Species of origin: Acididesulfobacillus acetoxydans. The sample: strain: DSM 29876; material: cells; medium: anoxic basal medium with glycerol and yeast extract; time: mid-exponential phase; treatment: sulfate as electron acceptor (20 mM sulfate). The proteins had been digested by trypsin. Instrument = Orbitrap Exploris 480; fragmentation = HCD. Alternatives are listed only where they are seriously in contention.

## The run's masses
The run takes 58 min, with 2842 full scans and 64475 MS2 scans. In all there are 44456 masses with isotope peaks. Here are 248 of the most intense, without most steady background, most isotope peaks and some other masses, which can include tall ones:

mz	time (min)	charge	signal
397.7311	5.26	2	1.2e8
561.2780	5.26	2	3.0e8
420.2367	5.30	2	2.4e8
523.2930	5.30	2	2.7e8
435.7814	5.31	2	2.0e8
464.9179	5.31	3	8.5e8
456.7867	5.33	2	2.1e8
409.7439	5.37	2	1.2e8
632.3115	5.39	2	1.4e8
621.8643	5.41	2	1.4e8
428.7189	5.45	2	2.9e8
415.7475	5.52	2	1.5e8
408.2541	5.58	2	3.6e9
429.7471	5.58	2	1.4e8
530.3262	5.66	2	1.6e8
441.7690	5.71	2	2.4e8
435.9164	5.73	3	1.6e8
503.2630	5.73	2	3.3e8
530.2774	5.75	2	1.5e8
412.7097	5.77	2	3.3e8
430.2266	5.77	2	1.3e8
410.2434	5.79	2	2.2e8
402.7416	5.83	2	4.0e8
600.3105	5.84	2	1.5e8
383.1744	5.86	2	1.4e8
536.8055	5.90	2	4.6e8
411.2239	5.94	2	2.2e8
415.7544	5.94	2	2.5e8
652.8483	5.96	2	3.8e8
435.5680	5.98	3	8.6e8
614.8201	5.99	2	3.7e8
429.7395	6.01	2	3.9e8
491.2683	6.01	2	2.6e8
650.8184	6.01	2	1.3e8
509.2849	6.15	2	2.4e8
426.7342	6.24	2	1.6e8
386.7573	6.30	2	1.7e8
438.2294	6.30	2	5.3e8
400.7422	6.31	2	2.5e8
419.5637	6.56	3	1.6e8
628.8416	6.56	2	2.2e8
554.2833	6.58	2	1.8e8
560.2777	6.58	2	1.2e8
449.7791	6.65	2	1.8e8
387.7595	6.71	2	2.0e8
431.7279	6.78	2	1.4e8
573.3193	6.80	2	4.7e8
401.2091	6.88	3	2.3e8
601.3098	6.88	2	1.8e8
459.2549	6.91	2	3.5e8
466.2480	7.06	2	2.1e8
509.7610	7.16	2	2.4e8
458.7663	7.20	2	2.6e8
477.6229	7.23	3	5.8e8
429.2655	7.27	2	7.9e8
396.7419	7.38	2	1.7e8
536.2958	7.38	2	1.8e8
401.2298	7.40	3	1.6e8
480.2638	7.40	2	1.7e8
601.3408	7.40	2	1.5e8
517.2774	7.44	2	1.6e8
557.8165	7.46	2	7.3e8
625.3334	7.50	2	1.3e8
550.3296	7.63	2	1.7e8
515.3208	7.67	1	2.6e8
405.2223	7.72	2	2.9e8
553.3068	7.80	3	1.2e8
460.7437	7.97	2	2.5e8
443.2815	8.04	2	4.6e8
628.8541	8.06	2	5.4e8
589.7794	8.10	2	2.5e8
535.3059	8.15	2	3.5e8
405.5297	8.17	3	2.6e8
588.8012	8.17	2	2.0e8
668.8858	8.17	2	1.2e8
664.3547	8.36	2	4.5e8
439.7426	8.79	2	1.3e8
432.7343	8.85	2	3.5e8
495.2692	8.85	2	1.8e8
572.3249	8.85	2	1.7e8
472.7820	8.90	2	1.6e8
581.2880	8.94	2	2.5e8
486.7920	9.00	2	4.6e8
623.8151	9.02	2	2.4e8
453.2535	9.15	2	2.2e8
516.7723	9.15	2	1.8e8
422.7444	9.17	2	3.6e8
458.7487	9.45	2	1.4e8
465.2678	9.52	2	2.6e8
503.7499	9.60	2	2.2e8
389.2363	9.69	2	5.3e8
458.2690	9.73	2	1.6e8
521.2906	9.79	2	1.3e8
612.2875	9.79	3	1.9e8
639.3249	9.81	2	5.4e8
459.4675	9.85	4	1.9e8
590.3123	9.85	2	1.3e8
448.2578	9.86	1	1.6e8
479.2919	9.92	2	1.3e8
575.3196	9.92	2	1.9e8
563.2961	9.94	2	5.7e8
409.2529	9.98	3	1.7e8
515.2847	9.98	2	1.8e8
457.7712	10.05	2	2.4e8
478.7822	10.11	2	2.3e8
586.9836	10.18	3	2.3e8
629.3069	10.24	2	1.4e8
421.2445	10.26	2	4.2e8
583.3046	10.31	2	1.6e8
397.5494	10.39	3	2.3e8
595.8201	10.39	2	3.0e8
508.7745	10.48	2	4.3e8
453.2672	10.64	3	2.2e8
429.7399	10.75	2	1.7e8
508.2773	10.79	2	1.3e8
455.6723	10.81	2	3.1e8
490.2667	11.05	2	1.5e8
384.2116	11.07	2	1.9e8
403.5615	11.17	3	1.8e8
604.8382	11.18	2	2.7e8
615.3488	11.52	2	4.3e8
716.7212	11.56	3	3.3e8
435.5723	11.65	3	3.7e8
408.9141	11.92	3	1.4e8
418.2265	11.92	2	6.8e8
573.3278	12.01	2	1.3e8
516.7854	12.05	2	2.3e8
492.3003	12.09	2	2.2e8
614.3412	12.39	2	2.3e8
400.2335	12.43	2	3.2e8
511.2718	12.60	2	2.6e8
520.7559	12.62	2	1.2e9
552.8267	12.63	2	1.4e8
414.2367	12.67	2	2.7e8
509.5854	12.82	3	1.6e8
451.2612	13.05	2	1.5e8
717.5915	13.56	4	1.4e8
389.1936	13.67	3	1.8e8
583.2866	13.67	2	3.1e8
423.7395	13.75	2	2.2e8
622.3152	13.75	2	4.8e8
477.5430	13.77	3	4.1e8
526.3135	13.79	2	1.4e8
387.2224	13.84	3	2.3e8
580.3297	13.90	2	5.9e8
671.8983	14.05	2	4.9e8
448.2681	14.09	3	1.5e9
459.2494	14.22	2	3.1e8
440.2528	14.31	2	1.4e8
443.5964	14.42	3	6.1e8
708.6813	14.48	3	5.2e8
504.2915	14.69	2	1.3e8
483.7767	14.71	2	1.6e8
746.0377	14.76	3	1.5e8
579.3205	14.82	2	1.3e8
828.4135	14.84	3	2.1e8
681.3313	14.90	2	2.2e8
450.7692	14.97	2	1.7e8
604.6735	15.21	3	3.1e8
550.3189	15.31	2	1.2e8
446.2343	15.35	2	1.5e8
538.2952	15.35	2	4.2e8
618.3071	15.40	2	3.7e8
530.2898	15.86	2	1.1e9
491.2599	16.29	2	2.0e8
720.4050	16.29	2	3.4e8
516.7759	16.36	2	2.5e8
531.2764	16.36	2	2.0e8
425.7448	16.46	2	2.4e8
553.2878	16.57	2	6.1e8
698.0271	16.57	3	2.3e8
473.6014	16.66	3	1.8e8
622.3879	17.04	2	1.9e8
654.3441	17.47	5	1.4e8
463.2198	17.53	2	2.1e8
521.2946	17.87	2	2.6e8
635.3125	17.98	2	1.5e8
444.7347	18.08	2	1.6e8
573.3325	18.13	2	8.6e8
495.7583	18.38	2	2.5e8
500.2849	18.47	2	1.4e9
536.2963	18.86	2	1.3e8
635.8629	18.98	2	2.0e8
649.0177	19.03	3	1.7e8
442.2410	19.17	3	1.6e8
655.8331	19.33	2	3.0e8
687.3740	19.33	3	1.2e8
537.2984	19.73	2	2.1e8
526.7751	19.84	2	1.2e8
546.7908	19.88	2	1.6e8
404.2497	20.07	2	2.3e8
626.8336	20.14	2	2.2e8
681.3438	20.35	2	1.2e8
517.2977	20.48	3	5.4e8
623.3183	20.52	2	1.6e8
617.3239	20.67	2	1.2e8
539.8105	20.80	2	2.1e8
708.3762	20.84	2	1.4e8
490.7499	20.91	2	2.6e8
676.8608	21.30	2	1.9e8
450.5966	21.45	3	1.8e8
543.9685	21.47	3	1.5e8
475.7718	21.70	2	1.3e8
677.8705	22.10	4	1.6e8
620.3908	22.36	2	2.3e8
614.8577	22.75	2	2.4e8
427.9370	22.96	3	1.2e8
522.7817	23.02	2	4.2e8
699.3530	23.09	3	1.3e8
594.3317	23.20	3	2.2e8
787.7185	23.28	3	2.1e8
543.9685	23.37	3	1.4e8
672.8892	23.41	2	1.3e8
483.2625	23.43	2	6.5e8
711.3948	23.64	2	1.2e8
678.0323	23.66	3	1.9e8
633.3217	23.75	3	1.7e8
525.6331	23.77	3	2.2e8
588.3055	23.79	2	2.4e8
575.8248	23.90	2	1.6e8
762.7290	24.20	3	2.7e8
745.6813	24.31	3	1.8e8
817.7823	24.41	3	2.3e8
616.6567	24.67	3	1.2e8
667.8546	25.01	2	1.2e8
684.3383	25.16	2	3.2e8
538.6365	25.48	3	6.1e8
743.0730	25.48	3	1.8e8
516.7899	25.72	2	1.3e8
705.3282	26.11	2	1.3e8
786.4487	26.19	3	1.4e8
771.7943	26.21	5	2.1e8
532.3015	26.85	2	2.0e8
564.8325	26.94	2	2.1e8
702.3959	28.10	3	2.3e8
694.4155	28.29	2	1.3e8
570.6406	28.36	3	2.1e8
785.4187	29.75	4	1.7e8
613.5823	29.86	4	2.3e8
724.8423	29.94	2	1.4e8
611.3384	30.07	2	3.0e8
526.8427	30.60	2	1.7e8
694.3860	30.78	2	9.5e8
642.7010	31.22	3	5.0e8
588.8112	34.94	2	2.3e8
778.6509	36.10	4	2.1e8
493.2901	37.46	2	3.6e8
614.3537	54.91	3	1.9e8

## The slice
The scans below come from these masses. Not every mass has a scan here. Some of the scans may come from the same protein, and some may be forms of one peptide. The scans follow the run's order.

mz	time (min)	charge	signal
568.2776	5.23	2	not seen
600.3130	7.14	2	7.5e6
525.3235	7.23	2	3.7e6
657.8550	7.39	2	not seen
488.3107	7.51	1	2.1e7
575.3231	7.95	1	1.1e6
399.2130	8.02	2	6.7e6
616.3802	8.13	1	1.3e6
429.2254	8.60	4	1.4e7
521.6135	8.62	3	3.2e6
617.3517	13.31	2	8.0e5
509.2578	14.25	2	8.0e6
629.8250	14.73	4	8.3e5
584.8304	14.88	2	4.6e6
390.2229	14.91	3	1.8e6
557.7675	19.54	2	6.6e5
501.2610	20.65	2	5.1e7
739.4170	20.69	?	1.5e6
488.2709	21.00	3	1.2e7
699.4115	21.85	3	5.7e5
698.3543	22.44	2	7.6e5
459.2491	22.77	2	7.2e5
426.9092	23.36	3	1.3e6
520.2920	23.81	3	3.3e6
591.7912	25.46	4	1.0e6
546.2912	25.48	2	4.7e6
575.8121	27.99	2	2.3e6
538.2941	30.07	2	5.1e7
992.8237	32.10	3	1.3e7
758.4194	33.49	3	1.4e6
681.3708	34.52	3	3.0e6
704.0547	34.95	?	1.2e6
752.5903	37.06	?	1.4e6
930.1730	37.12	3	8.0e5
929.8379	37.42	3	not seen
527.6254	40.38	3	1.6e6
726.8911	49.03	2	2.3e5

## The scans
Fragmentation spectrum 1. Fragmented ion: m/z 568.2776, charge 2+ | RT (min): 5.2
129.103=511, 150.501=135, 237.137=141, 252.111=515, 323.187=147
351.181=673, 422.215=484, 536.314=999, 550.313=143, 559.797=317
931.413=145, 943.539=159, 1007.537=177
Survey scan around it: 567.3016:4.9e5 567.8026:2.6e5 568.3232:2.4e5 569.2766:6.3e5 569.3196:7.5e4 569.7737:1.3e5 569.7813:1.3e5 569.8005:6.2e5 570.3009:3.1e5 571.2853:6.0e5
Call: KM[Oxidation]NEQAAEAK 55%
Peak assignments:
y1-H2O: 129.10

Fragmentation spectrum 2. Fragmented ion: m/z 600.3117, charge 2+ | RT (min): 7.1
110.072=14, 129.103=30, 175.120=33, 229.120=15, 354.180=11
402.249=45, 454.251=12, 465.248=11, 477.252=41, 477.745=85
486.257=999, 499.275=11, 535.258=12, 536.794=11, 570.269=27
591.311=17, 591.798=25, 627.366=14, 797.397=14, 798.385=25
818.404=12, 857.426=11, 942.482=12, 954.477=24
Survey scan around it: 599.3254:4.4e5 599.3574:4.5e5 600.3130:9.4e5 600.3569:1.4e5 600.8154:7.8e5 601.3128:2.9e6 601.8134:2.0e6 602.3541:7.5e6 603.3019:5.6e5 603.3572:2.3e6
Call: LDPSRNDNLR 80%
Peak assignments:
y1: 175.12
b2: 229.12
y3: 402.25
y8-H2O^2+: 477.25
y8-NH3^2+: 477.75
y8^2+: 486.26
y9-NH3^2+: 535.26
internal PSRND: 570.27
precursor-H2O^2+: 591.31
precursor-NH3^2+: 591.80
b7: 798.39
y7-NH3: 857.43
y8-NH3: 954.48

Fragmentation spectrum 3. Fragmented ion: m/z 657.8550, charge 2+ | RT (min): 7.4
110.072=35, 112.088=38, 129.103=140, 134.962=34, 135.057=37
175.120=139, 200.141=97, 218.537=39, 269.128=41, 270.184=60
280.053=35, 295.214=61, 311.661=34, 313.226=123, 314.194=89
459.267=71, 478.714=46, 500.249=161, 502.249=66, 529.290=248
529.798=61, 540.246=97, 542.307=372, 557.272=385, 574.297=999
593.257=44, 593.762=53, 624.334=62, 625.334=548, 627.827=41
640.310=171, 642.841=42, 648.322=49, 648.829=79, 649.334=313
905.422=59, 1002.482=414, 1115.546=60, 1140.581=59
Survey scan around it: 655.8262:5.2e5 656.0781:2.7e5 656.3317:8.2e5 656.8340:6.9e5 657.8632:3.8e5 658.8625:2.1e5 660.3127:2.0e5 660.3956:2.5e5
Call: AKLPADDETVQK 90%
Peak assignments:
y1-H2O: 129.10
b2: 200.14
b3-H2O: 295.21
b3: 313.23
precursor-NH3^2+: 649.33
y8: 905.42
y9: 1002.48

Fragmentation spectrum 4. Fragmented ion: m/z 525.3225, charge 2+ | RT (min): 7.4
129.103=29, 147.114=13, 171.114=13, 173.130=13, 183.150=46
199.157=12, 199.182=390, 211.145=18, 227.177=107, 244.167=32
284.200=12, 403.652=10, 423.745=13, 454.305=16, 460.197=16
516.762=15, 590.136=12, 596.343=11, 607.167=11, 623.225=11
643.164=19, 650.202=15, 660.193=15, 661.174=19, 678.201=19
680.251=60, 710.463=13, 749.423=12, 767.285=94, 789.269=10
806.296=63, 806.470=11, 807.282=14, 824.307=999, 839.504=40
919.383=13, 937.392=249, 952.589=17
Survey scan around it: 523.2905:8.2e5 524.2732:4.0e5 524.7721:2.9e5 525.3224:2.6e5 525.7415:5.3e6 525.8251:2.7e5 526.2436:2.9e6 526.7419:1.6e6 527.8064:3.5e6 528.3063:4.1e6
Call: unidentified

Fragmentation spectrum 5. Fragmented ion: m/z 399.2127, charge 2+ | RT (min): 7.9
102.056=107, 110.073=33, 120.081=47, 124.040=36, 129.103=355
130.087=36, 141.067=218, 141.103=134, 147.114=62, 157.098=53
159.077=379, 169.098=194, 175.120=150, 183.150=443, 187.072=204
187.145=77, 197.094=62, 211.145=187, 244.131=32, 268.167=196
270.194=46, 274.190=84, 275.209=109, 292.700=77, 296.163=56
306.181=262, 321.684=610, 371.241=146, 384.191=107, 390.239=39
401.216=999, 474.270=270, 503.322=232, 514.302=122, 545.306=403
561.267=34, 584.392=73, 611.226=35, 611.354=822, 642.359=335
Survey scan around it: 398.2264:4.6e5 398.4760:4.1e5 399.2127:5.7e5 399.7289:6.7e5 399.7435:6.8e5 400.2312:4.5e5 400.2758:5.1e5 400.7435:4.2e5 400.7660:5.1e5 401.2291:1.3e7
Call: GEPLPER 95%
Peak assignments:
immonium E: 102.06
a2: 159.08
y1: 175.12
b2: 187.07
y5^2+: 306.18
y3-NH3: 384.19
y3: 401.22
y4: 514.30
y5: 611.35

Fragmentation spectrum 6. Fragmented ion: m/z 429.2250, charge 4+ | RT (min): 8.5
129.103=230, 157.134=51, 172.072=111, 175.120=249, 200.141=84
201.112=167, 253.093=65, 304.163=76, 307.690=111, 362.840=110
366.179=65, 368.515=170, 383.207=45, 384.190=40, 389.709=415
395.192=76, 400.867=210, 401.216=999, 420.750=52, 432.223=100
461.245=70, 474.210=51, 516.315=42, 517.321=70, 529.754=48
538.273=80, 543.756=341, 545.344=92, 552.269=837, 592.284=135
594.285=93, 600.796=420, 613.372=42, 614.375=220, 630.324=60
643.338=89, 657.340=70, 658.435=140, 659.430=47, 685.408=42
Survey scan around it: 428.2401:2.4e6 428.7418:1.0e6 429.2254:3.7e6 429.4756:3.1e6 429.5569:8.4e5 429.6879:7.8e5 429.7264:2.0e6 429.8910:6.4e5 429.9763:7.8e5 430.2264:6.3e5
Call: KRETDMRGEPLPER 90%
Peak assignments:
y1: 175.12
y3^2+: 201.11
y2: 304.16
b9^3+: 368.52
y3-H2O: 383.21
y3-NH3: 384.19
b10^3+: 400.87
y3: 401.22
b9-NH3^2+: 543.76
b9^2+: 552.27
b10-NH3^2+: 592.28
b10^2+: 600.80
b5: 630.32
b11^2+: 657.34

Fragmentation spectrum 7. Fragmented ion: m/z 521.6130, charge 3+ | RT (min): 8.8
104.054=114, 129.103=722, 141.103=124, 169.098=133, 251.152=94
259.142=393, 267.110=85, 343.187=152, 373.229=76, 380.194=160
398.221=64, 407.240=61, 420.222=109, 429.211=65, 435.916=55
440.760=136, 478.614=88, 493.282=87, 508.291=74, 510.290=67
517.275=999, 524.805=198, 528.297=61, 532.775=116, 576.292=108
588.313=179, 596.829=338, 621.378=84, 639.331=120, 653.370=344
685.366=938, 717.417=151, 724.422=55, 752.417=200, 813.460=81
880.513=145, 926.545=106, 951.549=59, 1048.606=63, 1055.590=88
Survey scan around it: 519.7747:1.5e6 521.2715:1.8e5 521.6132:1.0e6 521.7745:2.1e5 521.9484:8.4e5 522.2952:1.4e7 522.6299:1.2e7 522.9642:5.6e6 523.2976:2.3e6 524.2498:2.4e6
Call: LGQISPEEAEKHPK 60%
Peak assignments:
y1-H2O: 129.10
y9^2+: 532.78
y10^2+: 576.29
Probably co-isolated: MKLHELKPAPGSTR (3+, m/z 522.30): b3 373.23, y4 420.22, y5 517.28, y6 588.31, b5 639.33, y7 685.37, b6 752.42, y8 813.46, b7 880.51, y9 926.55, y10 1055.59

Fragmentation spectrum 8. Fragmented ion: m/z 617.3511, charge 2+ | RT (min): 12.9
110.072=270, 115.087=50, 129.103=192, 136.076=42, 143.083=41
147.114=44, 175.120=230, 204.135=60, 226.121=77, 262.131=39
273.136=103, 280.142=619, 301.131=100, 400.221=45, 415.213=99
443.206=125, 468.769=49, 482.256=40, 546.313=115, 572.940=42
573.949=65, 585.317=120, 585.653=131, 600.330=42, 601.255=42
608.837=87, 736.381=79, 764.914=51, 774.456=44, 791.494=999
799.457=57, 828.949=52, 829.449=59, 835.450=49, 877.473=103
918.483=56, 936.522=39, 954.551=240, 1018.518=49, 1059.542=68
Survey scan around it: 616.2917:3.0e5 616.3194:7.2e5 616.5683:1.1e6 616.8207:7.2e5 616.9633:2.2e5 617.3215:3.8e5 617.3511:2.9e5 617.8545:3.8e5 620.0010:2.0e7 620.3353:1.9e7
Call: AAHYPVHLAVR 90%
Peak assignments:
immonium H: 110.07
a2: 115.09
immonium Y: 136.08
b2: 143.08
y1: 175.12
b3-H2O: 262.13
internal HY-CO: 273.14
b3: 280.14
internal HY: 301.13
a4: 415.21
b4: 443.21
y9^2+: 546.31
precursor-NH3^2+: 608.84
y7: 791.49
y8: 954.55

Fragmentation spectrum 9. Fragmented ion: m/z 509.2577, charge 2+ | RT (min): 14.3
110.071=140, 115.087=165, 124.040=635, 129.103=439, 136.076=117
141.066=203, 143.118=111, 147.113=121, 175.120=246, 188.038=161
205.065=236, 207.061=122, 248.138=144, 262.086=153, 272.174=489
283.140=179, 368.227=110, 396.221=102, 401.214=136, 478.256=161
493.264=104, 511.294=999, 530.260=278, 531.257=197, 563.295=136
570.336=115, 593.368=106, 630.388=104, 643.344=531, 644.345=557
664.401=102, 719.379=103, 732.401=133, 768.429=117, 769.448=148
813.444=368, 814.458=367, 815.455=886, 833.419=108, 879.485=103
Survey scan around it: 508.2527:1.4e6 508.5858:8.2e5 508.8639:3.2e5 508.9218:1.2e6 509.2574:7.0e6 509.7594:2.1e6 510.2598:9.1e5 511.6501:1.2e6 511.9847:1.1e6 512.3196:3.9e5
Call: GM[Oxidation]GILEEPR 99%
Peak assignments:
b2-CH4SO: 141.07
y1: 175.12
b2: 205.07
b3: 262.09
y2: 272.17
y3: 401.21
y4: 530.26
y5: 643.34
y7: 813.44

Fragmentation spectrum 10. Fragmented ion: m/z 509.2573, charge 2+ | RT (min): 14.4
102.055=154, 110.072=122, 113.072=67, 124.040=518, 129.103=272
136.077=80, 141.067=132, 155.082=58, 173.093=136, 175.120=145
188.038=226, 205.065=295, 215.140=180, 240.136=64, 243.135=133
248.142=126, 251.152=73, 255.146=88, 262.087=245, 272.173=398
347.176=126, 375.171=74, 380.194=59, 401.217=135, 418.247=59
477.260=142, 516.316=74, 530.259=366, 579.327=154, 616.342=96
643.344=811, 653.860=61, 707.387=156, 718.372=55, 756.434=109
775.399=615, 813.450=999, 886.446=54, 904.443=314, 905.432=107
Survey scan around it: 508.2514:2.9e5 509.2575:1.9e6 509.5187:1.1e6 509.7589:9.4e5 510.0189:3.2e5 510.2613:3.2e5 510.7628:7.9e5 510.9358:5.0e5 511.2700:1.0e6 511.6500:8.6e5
The same precursor as scan 9 and at about the same time. The peaks in common include that scan's b2, b3, y1, y2, y3, y4, y5 and y7.
Call: GM[Oxidation]GILEEPR 99%
Peak assignments:
immonium E: 102.06
b2-CH4SO: 141.07
y1: 175.12
b2: 205.07
y2-NH3: 255.15
b3: 262.09
y2: 272.17
a4: 347.18
b4: 375.17
y3: 401.22
precursor-CH4SO^2+: 477.26
y4: 530.26
y5: 643.34
y6: 756.43
y7: 813.45
Probably co-isolated: IEGSDVLER (2+, m/z 509.27): b2 243.14, y4 516.32, y6 718.37, y7 775.40, y8 904.44

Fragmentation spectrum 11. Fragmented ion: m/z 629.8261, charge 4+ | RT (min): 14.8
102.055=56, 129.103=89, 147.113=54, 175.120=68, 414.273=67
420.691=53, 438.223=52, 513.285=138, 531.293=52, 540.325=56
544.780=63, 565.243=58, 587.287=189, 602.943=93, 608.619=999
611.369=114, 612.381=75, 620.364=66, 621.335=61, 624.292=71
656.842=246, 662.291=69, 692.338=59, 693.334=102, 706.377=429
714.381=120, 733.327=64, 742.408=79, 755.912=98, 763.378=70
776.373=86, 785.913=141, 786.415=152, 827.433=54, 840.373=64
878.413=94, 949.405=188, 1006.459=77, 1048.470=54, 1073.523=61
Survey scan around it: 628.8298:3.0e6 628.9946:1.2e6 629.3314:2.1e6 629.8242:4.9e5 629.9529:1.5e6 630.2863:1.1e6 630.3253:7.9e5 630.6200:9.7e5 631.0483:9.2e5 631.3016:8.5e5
Call: LRDSYGADQVVATDIRSDKNHR 90%
Peak assignments:
y1: 175.12
y8^2+: 513.29
y11^2+: 656.84
b6: 692.34
y12^2+: 706.38
y13^2+: 755.91
b7: 763.38
b8: 878.41
b9: 1006.46
Probably co-isolated: RQDDFASEVM[Oxidation]KEM[Oxidation]NR (3+, m/z 629.95): y4 565.24, b5 662.29, y5 693.33, b6 733.33, y6 840.37, b8 949.41, b9 1048.47

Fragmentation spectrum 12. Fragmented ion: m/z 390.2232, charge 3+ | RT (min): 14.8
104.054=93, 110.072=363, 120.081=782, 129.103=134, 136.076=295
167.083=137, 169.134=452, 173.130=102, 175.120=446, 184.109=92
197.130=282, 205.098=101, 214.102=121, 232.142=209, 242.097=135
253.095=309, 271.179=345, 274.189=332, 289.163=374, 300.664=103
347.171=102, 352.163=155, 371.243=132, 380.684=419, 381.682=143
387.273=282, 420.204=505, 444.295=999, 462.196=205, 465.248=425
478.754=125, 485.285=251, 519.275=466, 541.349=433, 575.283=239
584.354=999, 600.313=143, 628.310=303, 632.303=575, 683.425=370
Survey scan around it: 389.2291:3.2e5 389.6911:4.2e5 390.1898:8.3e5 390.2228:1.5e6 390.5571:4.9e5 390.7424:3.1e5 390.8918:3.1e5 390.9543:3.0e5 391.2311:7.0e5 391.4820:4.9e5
Call: IVHDYPGLVR 99%
Peak assignments:
immonium H: 110.07
immonium Y: 136.08
y1: 175.12
y5^2+: 271.18
y2: 274.19
internal VHD: 352.16
y3: 387.27
y4: 444.30
b4: 465.25
y8^2+: 478.75
y5: 541.35
a5: 600.31
b5: 628.31
Probably co-isolated: FGLDDGR (2+, m/z 390.19): b2 205.10, y2 232.14, y3 347.17, y4 462.20, y5 575.28, y6 632.30

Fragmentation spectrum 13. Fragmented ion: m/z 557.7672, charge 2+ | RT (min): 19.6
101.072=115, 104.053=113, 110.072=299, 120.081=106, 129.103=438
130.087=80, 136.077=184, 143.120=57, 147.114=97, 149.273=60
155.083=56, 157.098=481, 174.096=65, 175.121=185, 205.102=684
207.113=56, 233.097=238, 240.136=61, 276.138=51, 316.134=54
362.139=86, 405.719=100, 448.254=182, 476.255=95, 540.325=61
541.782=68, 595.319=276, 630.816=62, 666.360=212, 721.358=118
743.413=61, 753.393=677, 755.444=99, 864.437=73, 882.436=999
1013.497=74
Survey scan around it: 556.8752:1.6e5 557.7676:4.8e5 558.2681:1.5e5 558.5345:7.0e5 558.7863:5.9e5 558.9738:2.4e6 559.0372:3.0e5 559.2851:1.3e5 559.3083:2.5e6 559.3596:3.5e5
Call: TMESAFSSVR 99%
Peak assignments:
immonium M: 104.05
immonium F: 120.08
y1: 175.12
a2: 205.10
b2: 233.10
b3: 362.14
y4: 448.25
y5: 595.32
y6: 666.36
y7: 753.39
y8: 882.44

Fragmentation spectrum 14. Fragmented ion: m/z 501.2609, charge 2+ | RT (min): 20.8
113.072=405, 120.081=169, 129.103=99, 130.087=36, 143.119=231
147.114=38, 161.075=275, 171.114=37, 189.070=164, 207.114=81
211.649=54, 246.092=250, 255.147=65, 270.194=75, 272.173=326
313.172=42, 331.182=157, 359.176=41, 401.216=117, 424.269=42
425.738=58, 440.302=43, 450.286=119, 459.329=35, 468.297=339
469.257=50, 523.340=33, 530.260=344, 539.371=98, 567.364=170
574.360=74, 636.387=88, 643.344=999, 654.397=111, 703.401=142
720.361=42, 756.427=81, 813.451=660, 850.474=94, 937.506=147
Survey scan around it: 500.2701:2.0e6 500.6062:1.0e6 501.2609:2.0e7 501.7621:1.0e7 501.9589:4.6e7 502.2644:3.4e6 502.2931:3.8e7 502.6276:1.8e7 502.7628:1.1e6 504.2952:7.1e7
Compared with scan 10, the neutral mass is about 15.99 Da lighter. The peaks in common include scan 10's y2, y3, y4, y5, y6 and y7. Shifted by that mass: scan 10's b2 to 189.07, b3 to 246.09, b4 to 359.18.
Call: GMGILEEPR 99%
Peak assignments:
internal GI-CO: 143.12
a2: 161.08
internal GI: 171.11
b2: 189.07
b3: 246.09
y2-NH3: 255.15
y2: 272.17
y5-H2O^2+: 313.17
a4: 331.18
b4: 359.18
y3: 401.22
y4: 530.26
y5: 643.34
y6: 756.43
y7: 813.45
Probably co-isolated: RLPTVSFEDKLAK (3+, m/z 501.96): y1 147.11, b2 270.19, y4 459.33, b4 468.30, b5 567.36, y5 574.36, b6 654.40, y6 703.40, y7 850.47, y8 937.51

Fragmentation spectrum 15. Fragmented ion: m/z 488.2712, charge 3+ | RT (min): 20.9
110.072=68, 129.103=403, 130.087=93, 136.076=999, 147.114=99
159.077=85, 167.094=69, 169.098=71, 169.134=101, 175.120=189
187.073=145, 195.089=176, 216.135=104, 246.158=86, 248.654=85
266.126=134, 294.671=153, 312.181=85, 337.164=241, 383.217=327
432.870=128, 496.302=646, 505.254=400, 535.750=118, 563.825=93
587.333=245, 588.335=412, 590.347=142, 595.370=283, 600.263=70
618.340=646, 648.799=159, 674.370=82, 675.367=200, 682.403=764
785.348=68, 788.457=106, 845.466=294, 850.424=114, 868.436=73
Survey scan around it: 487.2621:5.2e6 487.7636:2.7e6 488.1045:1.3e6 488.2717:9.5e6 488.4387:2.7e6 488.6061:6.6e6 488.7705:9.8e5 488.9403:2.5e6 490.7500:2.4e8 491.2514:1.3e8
Call: GHAAPALYSVLAHR 99%
Peak assignments:
immonium H: 110.07
immonium Y: 136.08
a2: 167.09
internal AP: 169.10
y1: 175.12
b2: 195.09
y4^2+: 248.65
b3: 266.13
y2: 312.18
b4: 337.16
y3: 383.22
y4: 496.30
b6: 505.25
y10^2+: 563.83
a7: 590.35
y5: 595.37
b7: 618.34
y6: 682.40
y7: 845.47
b9-H2O: 850.42
b9: 868.44

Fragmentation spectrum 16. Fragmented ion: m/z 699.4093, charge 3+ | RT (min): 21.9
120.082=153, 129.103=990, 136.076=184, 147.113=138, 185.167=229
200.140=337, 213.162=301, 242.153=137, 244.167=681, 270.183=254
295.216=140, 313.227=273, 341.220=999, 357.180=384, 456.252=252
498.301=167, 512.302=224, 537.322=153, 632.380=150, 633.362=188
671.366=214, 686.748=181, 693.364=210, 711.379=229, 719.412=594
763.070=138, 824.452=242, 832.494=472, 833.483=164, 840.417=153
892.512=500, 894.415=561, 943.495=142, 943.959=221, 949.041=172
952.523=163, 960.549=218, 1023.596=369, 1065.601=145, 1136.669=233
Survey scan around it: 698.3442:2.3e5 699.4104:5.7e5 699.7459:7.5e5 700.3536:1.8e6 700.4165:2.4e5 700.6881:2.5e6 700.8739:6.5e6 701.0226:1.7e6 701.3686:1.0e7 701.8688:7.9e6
Call: AKLPKQDELLQISYKPPK 99%
Peak assignments:
y1-H2O: 129.10
immonium Y: 136.08
y1: 147.11
b2: 200.14
internal LQ: 242.15
y2: 244.17
b3-H2O: 295.22
b3: 313.23
y3: 341.22
b9^2+: 512.30
y9^2+: 537.32
y5: 632.38
y6: 719.41
y7: 832.49
y15^2+: 892.51
y16^2+: 949.04
y8: 960.55
b9: 1023.60
b10: 1136.67

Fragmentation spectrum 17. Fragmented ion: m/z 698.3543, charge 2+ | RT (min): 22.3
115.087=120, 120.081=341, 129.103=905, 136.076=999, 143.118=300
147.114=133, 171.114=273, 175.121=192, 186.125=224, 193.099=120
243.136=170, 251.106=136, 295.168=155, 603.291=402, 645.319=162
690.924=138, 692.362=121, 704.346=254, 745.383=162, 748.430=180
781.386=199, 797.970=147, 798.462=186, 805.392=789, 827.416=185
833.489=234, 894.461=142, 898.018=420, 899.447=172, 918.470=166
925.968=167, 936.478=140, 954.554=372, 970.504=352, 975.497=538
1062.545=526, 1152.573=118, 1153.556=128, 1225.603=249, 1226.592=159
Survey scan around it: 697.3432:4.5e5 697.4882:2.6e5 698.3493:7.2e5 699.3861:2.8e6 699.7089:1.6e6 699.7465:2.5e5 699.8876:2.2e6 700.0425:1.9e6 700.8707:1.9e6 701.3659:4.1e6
Call: AVYSGLTTPEMAR 99%
Peak assignments:
immonium Y: 136.08
a2: 143.12
b2: 171.11
y1: 175.12
internal YS: 251.11
y5: 603.29
b7: 692.36
y6: 704.35
y7: 805.39
y8: 918.47
y9: 975.50
y10: 1062.55
y11: 1225.60

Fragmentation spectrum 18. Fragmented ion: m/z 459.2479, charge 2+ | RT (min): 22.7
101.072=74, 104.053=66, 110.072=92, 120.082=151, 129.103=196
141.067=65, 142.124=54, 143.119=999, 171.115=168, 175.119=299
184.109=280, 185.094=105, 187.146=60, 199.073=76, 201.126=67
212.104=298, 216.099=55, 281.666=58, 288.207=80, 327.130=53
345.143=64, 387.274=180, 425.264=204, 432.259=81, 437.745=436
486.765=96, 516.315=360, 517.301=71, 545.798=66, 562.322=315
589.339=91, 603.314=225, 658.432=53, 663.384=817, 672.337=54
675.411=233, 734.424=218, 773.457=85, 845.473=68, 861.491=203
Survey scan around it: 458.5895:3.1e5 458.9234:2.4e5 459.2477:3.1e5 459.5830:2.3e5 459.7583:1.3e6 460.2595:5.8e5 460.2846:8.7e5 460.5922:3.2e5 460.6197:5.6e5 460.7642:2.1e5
Call: unassigned

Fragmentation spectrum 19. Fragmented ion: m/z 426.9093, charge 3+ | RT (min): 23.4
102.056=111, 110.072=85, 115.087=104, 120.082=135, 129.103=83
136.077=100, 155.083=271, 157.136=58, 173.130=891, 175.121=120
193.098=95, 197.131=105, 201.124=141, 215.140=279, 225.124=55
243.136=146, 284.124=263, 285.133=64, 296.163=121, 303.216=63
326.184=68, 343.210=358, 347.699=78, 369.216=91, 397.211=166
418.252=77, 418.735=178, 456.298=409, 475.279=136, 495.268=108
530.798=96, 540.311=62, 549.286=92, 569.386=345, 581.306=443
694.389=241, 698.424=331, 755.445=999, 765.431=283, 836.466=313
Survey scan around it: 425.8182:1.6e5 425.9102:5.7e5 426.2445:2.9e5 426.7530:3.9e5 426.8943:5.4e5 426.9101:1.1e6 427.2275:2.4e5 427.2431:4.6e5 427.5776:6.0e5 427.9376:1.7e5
Call: SLELAAIYDRK 99%
Peak assignments:
immonium E: 102.06
y1-H2O: 129.10
immonium Y: 136.08
a2: 173.13
b2: 201.12
y2: 303.22
y5^2+: 347.70
y7^2+: 418.74
y8^2+: 475.28
y9-H2O^2+: 530.80
y4: 581.31
y5: 694.39
y6: 765.43
y7: 836.47

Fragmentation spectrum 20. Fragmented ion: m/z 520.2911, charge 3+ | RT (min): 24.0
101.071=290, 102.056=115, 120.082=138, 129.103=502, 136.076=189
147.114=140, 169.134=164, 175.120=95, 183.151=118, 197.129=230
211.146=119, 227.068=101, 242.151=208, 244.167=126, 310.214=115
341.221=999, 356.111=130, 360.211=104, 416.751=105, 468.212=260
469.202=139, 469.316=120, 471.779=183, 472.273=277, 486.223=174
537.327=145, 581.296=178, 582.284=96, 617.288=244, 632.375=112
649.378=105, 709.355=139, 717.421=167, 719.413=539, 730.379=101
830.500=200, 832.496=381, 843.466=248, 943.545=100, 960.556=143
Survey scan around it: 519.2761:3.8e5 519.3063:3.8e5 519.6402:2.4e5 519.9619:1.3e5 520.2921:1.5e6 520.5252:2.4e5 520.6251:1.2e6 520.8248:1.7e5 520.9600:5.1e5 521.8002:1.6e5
Relative to scan 16, the neutral mass is about 537.35 Da lighter. Recurring here: that scan's y1, y2, y3, y5, y6, y7, y8 and y9^2+.
Call: QDELLQISYKPPK 99%
Peak assignments:
a1: 101.07
immonium E: 102.06
y1-H2O: 129.10
immonium Y: 136.08
y1: 147.11
b2-NH3: 227.07
internal LQ: 242.15
y2: 244.17
y3: 341.22
b3-NH3: 356.11
y6^2+: 360.21
y7^2+: 416.75
b4-H2O: 468.21
y4: 469.32
y8-H2O^2+: 471.78
y8-NH3^2+: 472.27
b4: 486.22
y9^2+: 537.33
b5-H2O: 581.30
b5-NH3: 582.28
y5: 632.38
y11-H2O^2+: 649.38
b6-H2O: 709.36
y6: 719.41
y7: 832.50
y8: 960.56

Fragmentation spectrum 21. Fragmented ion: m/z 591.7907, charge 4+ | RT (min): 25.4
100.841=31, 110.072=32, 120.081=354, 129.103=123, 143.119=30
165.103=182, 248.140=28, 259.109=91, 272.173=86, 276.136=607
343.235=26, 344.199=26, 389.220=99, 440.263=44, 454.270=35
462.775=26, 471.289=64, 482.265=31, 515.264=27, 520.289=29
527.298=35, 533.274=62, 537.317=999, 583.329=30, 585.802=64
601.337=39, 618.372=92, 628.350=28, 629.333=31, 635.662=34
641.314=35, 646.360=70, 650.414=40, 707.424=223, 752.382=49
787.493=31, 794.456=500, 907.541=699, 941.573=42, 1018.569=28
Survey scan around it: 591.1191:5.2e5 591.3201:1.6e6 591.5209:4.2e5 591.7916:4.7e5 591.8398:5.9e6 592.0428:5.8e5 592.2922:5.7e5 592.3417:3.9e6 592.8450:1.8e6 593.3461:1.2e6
Call: NAYNITAMSVEPEDFHKEIR 60%
Peak assignments:
immonium H: 110.07
immonium F: 120.08
y9^2+: 585.80
y10-H2O^2+: 641.31
Probably co-isolated: FQLSGIPPAPR (2+, m/z 591.84): y2 272.17, b2 276.14, b3 389.22, y4 440.26, b5 533.27, y5 537.32, b6 646.36, y7 707.42, y8 794.46, y9 907.54

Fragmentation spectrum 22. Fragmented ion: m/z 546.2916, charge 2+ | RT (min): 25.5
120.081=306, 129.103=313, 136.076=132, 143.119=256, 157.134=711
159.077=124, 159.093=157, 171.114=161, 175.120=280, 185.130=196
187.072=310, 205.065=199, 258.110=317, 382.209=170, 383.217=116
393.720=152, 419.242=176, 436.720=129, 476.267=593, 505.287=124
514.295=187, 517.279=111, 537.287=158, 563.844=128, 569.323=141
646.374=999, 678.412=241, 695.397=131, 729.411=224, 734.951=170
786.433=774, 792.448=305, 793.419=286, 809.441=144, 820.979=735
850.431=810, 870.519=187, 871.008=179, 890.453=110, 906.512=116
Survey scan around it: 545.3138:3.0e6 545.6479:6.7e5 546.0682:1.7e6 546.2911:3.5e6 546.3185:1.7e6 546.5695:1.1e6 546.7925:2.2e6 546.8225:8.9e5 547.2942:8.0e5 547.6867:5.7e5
Call: AGLGM[Oxidation]VAGMLR 99%
Peak assignments:
y1: 175.12
b5-CH4SO: 382.21
y3: 419.24
y4: 476.27
precursor-CH4SO^2+: 514.30
precursor-H2O^2+: 537.29
y6: 646.37
y7-CH4SO: 729.41
y8-CH4SO: 786.43
y8: 850.43

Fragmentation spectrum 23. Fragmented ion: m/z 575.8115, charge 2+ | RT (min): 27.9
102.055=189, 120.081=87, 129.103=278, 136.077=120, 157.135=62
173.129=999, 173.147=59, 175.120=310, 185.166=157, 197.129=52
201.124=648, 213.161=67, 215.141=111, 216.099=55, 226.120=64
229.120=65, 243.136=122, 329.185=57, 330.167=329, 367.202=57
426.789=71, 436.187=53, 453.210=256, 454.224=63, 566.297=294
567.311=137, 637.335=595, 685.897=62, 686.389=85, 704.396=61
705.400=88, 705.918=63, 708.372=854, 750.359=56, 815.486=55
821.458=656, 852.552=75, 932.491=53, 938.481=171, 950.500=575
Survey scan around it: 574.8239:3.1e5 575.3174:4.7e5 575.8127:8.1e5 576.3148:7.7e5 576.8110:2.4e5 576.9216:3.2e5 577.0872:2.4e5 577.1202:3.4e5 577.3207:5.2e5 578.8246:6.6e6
Against scan 19, the neutral mass is about 128.10 Da lighter. The peaks in common include that scan's b2. Moved by the same mass: that scan's y2 to 175.12 (y1 here), y4 to 453.21 (y3 here), y5 to 566.30 (y4 here), y6 to 637.34 (y5 here), y7 to 708.37 (y6 here).
Call: SLELAAIYDR 99%
Peak assignments:
immonium E: 102.06
immonium Y: 136.08
a2: 173.13
y1: 175.12
b2: 201.12
internal LE-CO: 215.14
internal LE: 243.14
b3: 330.17
y3-NH3: 436.19
y3: 453.21
y4: 566.30
y5: 637.34
y6: 708.37
y7: 821.46
y8-H2O: 932.49
y8: 950.50

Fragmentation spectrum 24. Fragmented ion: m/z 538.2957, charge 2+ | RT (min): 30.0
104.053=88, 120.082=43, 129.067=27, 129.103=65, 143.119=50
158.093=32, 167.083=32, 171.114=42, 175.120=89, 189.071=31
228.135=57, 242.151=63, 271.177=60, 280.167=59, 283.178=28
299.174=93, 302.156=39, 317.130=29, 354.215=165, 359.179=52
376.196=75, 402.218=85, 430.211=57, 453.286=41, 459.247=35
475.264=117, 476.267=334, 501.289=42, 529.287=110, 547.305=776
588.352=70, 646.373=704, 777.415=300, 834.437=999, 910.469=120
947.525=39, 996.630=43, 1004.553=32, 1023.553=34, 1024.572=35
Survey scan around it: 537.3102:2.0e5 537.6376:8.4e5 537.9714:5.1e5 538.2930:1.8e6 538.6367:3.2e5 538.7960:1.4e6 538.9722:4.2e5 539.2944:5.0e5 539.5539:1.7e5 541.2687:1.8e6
Compared with scan 22, the neutral mass is about 15.99 Da lighter. Shared peaks include that scan's y1, y4 and y6. Moved by the same mass: scan 22's y8 to 834.44.
Call: AGLGMVAGMLR 99%
Peak assignments:
immonium M: 104.05
b2: 129.07
internal GL-CO: 143.12
y1-NH3: 158.09
internal GL: 171.11
y1: 175.12
internal GM: 189.07
internal GLG: 228.14
b3: 242.15
y2-NH3: 271.18
b4: 299.17
internal LGM: 302.16
internal GLGM: 359.18
y3-NH3: 402.22
b5: 430.21
y4: 476.27
a6: 501.29
b6: 529.29
y5: 547.31
y6: 646.37
y7: 777.42
y8: 834.44
y9: 947.53
y10: 1004.55
Probably co-isolated: RPELVEADIIVSGGR (3+, m/z 537.64): y4 376.20, y5 475.26, y6 588.35, b8 910.47, b9 1023.55

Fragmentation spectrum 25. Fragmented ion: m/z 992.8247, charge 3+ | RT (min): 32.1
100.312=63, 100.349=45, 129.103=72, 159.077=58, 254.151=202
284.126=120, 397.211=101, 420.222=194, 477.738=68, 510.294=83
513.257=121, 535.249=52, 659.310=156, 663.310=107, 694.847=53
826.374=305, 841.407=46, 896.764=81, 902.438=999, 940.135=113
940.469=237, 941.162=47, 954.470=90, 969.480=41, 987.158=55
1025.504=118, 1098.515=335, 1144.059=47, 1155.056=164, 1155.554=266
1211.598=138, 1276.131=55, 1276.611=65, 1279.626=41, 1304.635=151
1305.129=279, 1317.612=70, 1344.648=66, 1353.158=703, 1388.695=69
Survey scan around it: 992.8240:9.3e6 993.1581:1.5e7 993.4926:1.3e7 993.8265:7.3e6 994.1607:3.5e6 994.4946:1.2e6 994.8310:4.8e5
Call: ASLPGEILPAREFYDYEAKYQDSASR 99%
Peak assignments:
b2: 159.08
b3-H2O: 254.15
internal PGE: 284.13
internal LPGE: 397.21
y4: 420.22
y8^2+: 477.74
internal PGEIL: 510.29
y9^2+: 513.26
y5: 535.25
y11^2+: 659.31
y6: 663.31
y7: 826.37
y23^3+: 902.44
y24^3+: 940.14
y24^3+ isotope: 940.47
y8: 954.47
precursor-NH3^3+: 987.16
y9: 1025.50
y18^2+: 1098.52
y19^2+: 1155.06
y19^2+ isotope: 1155.55
y20^2+: 1211.60
y21^2+: 1276.13
y22^2+: 1304.64
y22^2+ isotope: 1305.13
y11: 1317.61
y23-NH3^2+: 1344.65
y23^2+: 1353.16

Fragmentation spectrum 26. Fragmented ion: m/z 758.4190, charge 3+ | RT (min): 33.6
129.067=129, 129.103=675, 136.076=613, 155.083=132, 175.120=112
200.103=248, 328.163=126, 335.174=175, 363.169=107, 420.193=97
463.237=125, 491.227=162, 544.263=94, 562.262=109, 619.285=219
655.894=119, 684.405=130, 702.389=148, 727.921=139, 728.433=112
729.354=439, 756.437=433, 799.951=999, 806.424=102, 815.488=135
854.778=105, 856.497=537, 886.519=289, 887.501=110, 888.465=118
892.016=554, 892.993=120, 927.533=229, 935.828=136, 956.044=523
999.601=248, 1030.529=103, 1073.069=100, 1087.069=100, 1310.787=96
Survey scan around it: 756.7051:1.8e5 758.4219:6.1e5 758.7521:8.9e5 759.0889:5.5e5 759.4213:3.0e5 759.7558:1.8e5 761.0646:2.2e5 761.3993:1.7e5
Call: AGAYGAALSGSGPTLLALADRAAAK 99%
Peak assignments:
b2: 129.07
y1-H2O: 129.10
immonium Y: 136.08
internal GP: 155.08
b3: 200.10
a4: 335.17
b4: 363.17
b5: 420.19
b6: 491.23
b7-H2O: 544.26
b7: 562.26
y13^2+: 655.89
y14^2+: 684.41
y7: 702.39
y15^2+: 727.92
y16^2+: 756.44
y17^2+: 799.95
y8: 815.49
y18^2+: 856.50
y9: 886.52
y19^2+: 892.02
y20^2+: 927.53
y21^2+: 956.04
y10: 999.60
y23^2+: 1073.07
y13: 1310.79

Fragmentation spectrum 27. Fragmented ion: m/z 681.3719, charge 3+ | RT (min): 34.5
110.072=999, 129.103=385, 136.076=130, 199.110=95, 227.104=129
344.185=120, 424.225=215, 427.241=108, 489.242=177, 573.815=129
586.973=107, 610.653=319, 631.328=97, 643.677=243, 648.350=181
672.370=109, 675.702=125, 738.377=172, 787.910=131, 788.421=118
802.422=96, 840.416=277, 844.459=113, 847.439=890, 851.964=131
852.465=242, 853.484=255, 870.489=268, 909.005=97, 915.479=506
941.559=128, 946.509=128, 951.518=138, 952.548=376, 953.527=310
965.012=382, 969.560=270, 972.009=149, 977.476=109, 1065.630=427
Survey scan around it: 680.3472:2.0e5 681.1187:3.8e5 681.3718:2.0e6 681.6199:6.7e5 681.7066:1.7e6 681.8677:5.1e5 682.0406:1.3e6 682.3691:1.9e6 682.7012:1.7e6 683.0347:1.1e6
Call: unidentified

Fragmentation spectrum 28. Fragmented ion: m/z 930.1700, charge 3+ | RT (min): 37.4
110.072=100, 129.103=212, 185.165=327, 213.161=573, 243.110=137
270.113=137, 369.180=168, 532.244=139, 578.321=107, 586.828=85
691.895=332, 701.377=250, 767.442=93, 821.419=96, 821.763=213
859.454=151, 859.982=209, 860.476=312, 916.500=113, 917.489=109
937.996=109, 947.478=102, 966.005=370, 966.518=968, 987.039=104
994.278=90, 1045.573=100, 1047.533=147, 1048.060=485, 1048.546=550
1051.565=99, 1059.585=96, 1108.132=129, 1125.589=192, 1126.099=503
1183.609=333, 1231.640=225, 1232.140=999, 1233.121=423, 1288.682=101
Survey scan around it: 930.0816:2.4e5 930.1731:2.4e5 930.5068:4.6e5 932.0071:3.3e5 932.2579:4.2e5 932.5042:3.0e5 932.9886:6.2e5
Call: not identified

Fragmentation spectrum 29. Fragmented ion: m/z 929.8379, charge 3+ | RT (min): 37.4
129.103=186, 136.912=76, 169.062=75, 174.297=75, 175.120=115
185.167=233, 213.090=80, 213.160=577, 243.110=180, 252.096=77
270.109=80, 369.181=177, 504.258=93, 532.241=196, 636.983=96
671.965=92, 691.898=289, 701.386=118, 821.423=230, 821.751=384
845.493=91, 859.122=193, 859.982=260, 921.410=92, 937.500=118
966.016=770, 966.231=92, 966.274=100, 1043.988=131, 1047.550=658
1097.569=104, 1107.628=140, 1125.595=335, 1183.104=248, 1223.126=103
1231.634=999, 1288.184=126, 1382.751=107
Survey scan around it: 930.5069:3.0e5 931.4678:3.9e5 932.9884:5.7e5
Call: LVLPDGVYPDGEVWFSGGKIDRVLR 90%
Peak assignments:
y1: 175.12
a2: 185.17
internal PD: 213.09
b2: 213.16
internal PDG: 270.11
internal PDGV: 369.18
internal PDGVY: 532.24
y22^3+: 821.42
y22^3+ isotope: 821.75
y23^3+: 859.12
y15^2+: 859.98
y17^2+: 966.02
y18^2+: 1047.55
y20^2+: 1125.60
y21^2+: 1183.10
y22-NH3^2+: 1223.13
y22^2+: 1231.63
y23^2+: 1288.18

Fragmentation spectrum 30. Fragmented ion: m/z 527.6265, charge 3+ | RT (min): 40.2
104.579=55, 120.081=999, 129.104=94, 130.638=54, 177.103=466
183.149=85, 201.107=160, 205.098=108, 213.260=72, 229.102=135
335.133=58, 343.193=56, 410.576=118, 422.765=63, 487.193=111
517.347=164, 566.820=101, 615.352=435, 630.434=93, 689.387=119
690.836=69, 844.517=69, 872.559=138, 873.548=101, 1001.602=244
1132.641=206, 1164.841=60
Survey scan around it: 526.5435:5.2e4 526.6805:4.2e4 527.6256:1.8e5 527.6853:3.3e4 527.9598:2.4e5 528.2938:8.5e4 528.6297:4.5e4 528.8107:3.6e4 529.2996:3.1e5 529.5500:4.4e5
Call: GFFPMEELLTLRK 99%
Peak assignments:
immonium F: 120.08
y1-H2O: 129.10
a2: 177.10
internal PM-CO: 201.11
b2: 205.10
internal PM: 229.10
y4: 517.35
y9^2+: 566.82
y10^2+: 615.35
y5: 630.43
y7: 872.56
y8: 1001.60
y9: 1132.64

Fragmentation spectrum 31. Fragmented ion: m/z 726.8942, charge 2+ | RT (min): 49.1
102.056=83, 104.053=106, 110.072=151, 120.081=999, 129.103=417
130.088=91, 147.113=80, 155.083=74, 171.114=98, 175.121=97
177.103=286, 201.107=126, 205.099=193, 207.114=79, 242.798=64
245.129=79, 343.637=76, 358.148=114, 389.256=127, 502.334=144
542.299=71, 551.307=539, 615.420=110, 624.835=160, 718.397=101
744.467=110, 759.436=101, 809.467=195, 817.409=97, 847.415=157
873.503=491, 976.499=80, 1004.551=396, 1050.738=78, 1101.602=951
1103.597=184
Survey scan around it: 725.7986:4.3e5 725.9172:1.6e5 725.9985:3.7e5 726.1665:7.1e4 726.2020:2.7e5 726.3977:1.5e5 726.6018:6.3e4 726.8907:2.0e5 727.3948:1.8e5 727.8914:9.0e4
Against scan 30, this peptide measures about 128.08 Da lighter. Recurring here: scan 30's b2. Shifted by that mass, divided by the ion's charge: scan 30's y4 to 389.26 (y3 here), y7 to 744.47 (y6 here), y8 to 873.50 (y7 here), y9 to 1004.55 (y8 here), y10^2+ to 551.31 (y9^2+ here).
Call: GFFPMEELLTLR 90%
Peak assignments:
immonium E: 102.06
immonium M: 104.05
immonium F: 120.08
y1: 175.12
a2: 177.10
b2: 205.10
internal FP: 245.13
internal PME: 358.15
y3: 389.26
y4: 502.33
y9-H2O^2+: 542.30
y9^2+: 551.31
y5: 615.42
y10^2+: 624.84
y6: 744.47
y7: 873.50
y8: 1004.55
y9: 1101.60

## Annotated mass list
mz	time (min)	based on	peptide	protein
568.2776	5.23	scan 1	KM[Oxidation]NEQAAEAK (uncertain)	DNA-binding domain protein (A0A8S0Y3N9), if the peptide is right
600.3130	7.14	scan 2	LDPSRNDNLR (uncertain)	4Fe-4S ferredoxin, iron-sulphur binding, conserved site (A0A8S0WLJ0), if the peptide is right
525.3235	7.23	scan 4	not assigned	-
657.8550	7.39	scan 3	AKLPADDETVQK	DNA-binding domain protein (A0A8S0Y3N9)
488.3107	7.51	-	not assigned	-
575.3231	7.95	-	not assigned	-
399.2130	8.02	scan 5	GEPLPER	4Fe-4S ferredoxin, iron-sulphur binding, conserved site (A0A8S0WLJ0)
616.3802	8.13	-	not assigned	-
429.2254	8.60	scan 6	KRETDMRGEPLPER	4Fe-4S ferredoxin, iron-sulphur binding, conserved site (A0A8S0WLJ0)
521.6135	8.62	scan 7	LGQISPEEAEKHPK (uncertain)	Phosphoprotein phosphatase (A0A8S0Y458), if the peptide is right
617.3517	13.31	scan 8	AAHYPVHLAVR	N-acetylglucosamine-6-phosphate deacetylase (A0A8S0W901)
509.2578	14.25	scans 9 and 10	GM[Oxidation]GILEEPR	4Fe-4S ferredoxin, iron-sulphur binding, conserved site (A0A8S0WLJ0)
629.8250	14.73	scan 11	LRDSYGADQVVATDIRSDKNHR	L-threonine 3-dehydrogenase, mitochondrial (A0A8S0XVZ4)
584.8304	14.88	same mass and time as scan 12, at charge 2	IVHDYPGLVR	N-acetylglucosamine-6-phosphate deacetylase (A0A8S0W901)
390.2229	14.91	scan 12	IVHDYPGLVR	N-acetylglucosamine-6-phosphate deacetylase (A0A8S0W901)
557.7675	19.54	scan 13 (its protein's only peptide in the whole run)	TMESAFSSVR	Alcohol dehydrogenase (A0A8S0W7T9) (rests on one peptide)
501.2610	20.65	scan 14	GMGILEEPR	4Fe-4S ferredoxin, iron-sulphur binding, conserved site (A0A8S0WLJ0)
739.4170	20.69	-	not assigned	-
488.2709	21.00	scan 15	GHAAPALYSVLAHR	1-deoxy-D-xylulose-5-phosphate synthase (A0A8S0WIC9)
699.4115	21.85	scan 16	AKLPKQDELLQISYKPPK	4Fe-4S ferredoxin, iron-sulphur binding, conserved site (A0A8S0WLJ0)
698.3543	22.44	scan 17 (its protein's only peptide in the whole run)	AVYSGLTTPEMAR	dTDP-4-dehydrorhamnose reductase (A0A8S0XVH4) (rests on one peptide)
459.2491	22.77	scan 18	not assigned	-
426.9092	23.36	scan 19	SLELAAIYDRK	ddl
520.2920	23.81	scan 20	QDELLQISYKPPK	4Fe-4S ferredoxin, iron-sulphur binding, conserved site (A0A8S0WLJ0)
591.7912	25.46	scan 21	NAYNITAMSVEPEDFHKEIR (uncertain)	L-threonine 3-dehydrogenase, mitochondrial (A0A8S0XVZ4), if the peptide is right
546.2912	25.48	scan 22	AGLGM[Oxidation]VAGMLR	upp
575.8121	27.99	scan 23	SLELAAIYDR	ddl
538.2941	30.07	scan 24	AGLGMVAGMLR	upp
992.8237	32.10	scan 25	ASLPGEILPAREFYDYEAKYQDSASR	ddl
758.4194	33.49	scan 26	AGAYGAALSGSGPTLLALADRAAAK	thrB
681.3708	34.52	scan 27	not assigned	-
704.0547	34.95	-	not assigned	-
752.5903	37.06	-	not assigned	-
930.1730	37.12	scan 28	not assigned	-
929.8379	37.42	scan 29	LVLPDGVYPDGEVWFSGGKIDRVLR	N-acetylglucosamine-6-phosphate deacetylase (A0A8S0W901)
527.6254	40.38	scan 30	GFFPMEELLTLRK	1-deoxy-D-xylulose-5-phosphate synthase (A0A8S0WIC9)
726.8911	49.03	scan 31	GFFPMEELLTLR	1-deoxy-D-xylulose-5-phosphate synthase (A0A8S0WIC9)

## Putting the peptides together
- Scans 5, 6, 9, 10, 14, 16 and 20: 5 peptides of 4Fe-4S ferredoxin, iron-sulphur binding, conserved site (DEACI_0673, A0A8S0WLJ0). These scans cover residues 2-19, 406-414 and 519-532 of its 536 residues. Scan 2 may belong here too.
- Scans 8, 12 and 29: 3 peptides of N-acetylglucosamine-6-phosphate deacetylase (DEACI_2009, A0A8S0W901). These scans cover residues 11-35, 181-190 and 347-357 of its 405 residues.
- Scans 15, 30 and 31: 3 peptides of 1-deoxy-D-xylulose-5-phosphate synthase (DEACI_0479, A0A8S0WIC9). These scans cover residues 70-96 of its 272 residues.
- Scans 19, 23 and 25: 3 peptides of D-alanine--D-alanine ligase (ddl, A0A8S0VXI6). These scans cover residues 216-226 and 250-275 of its 373 residues.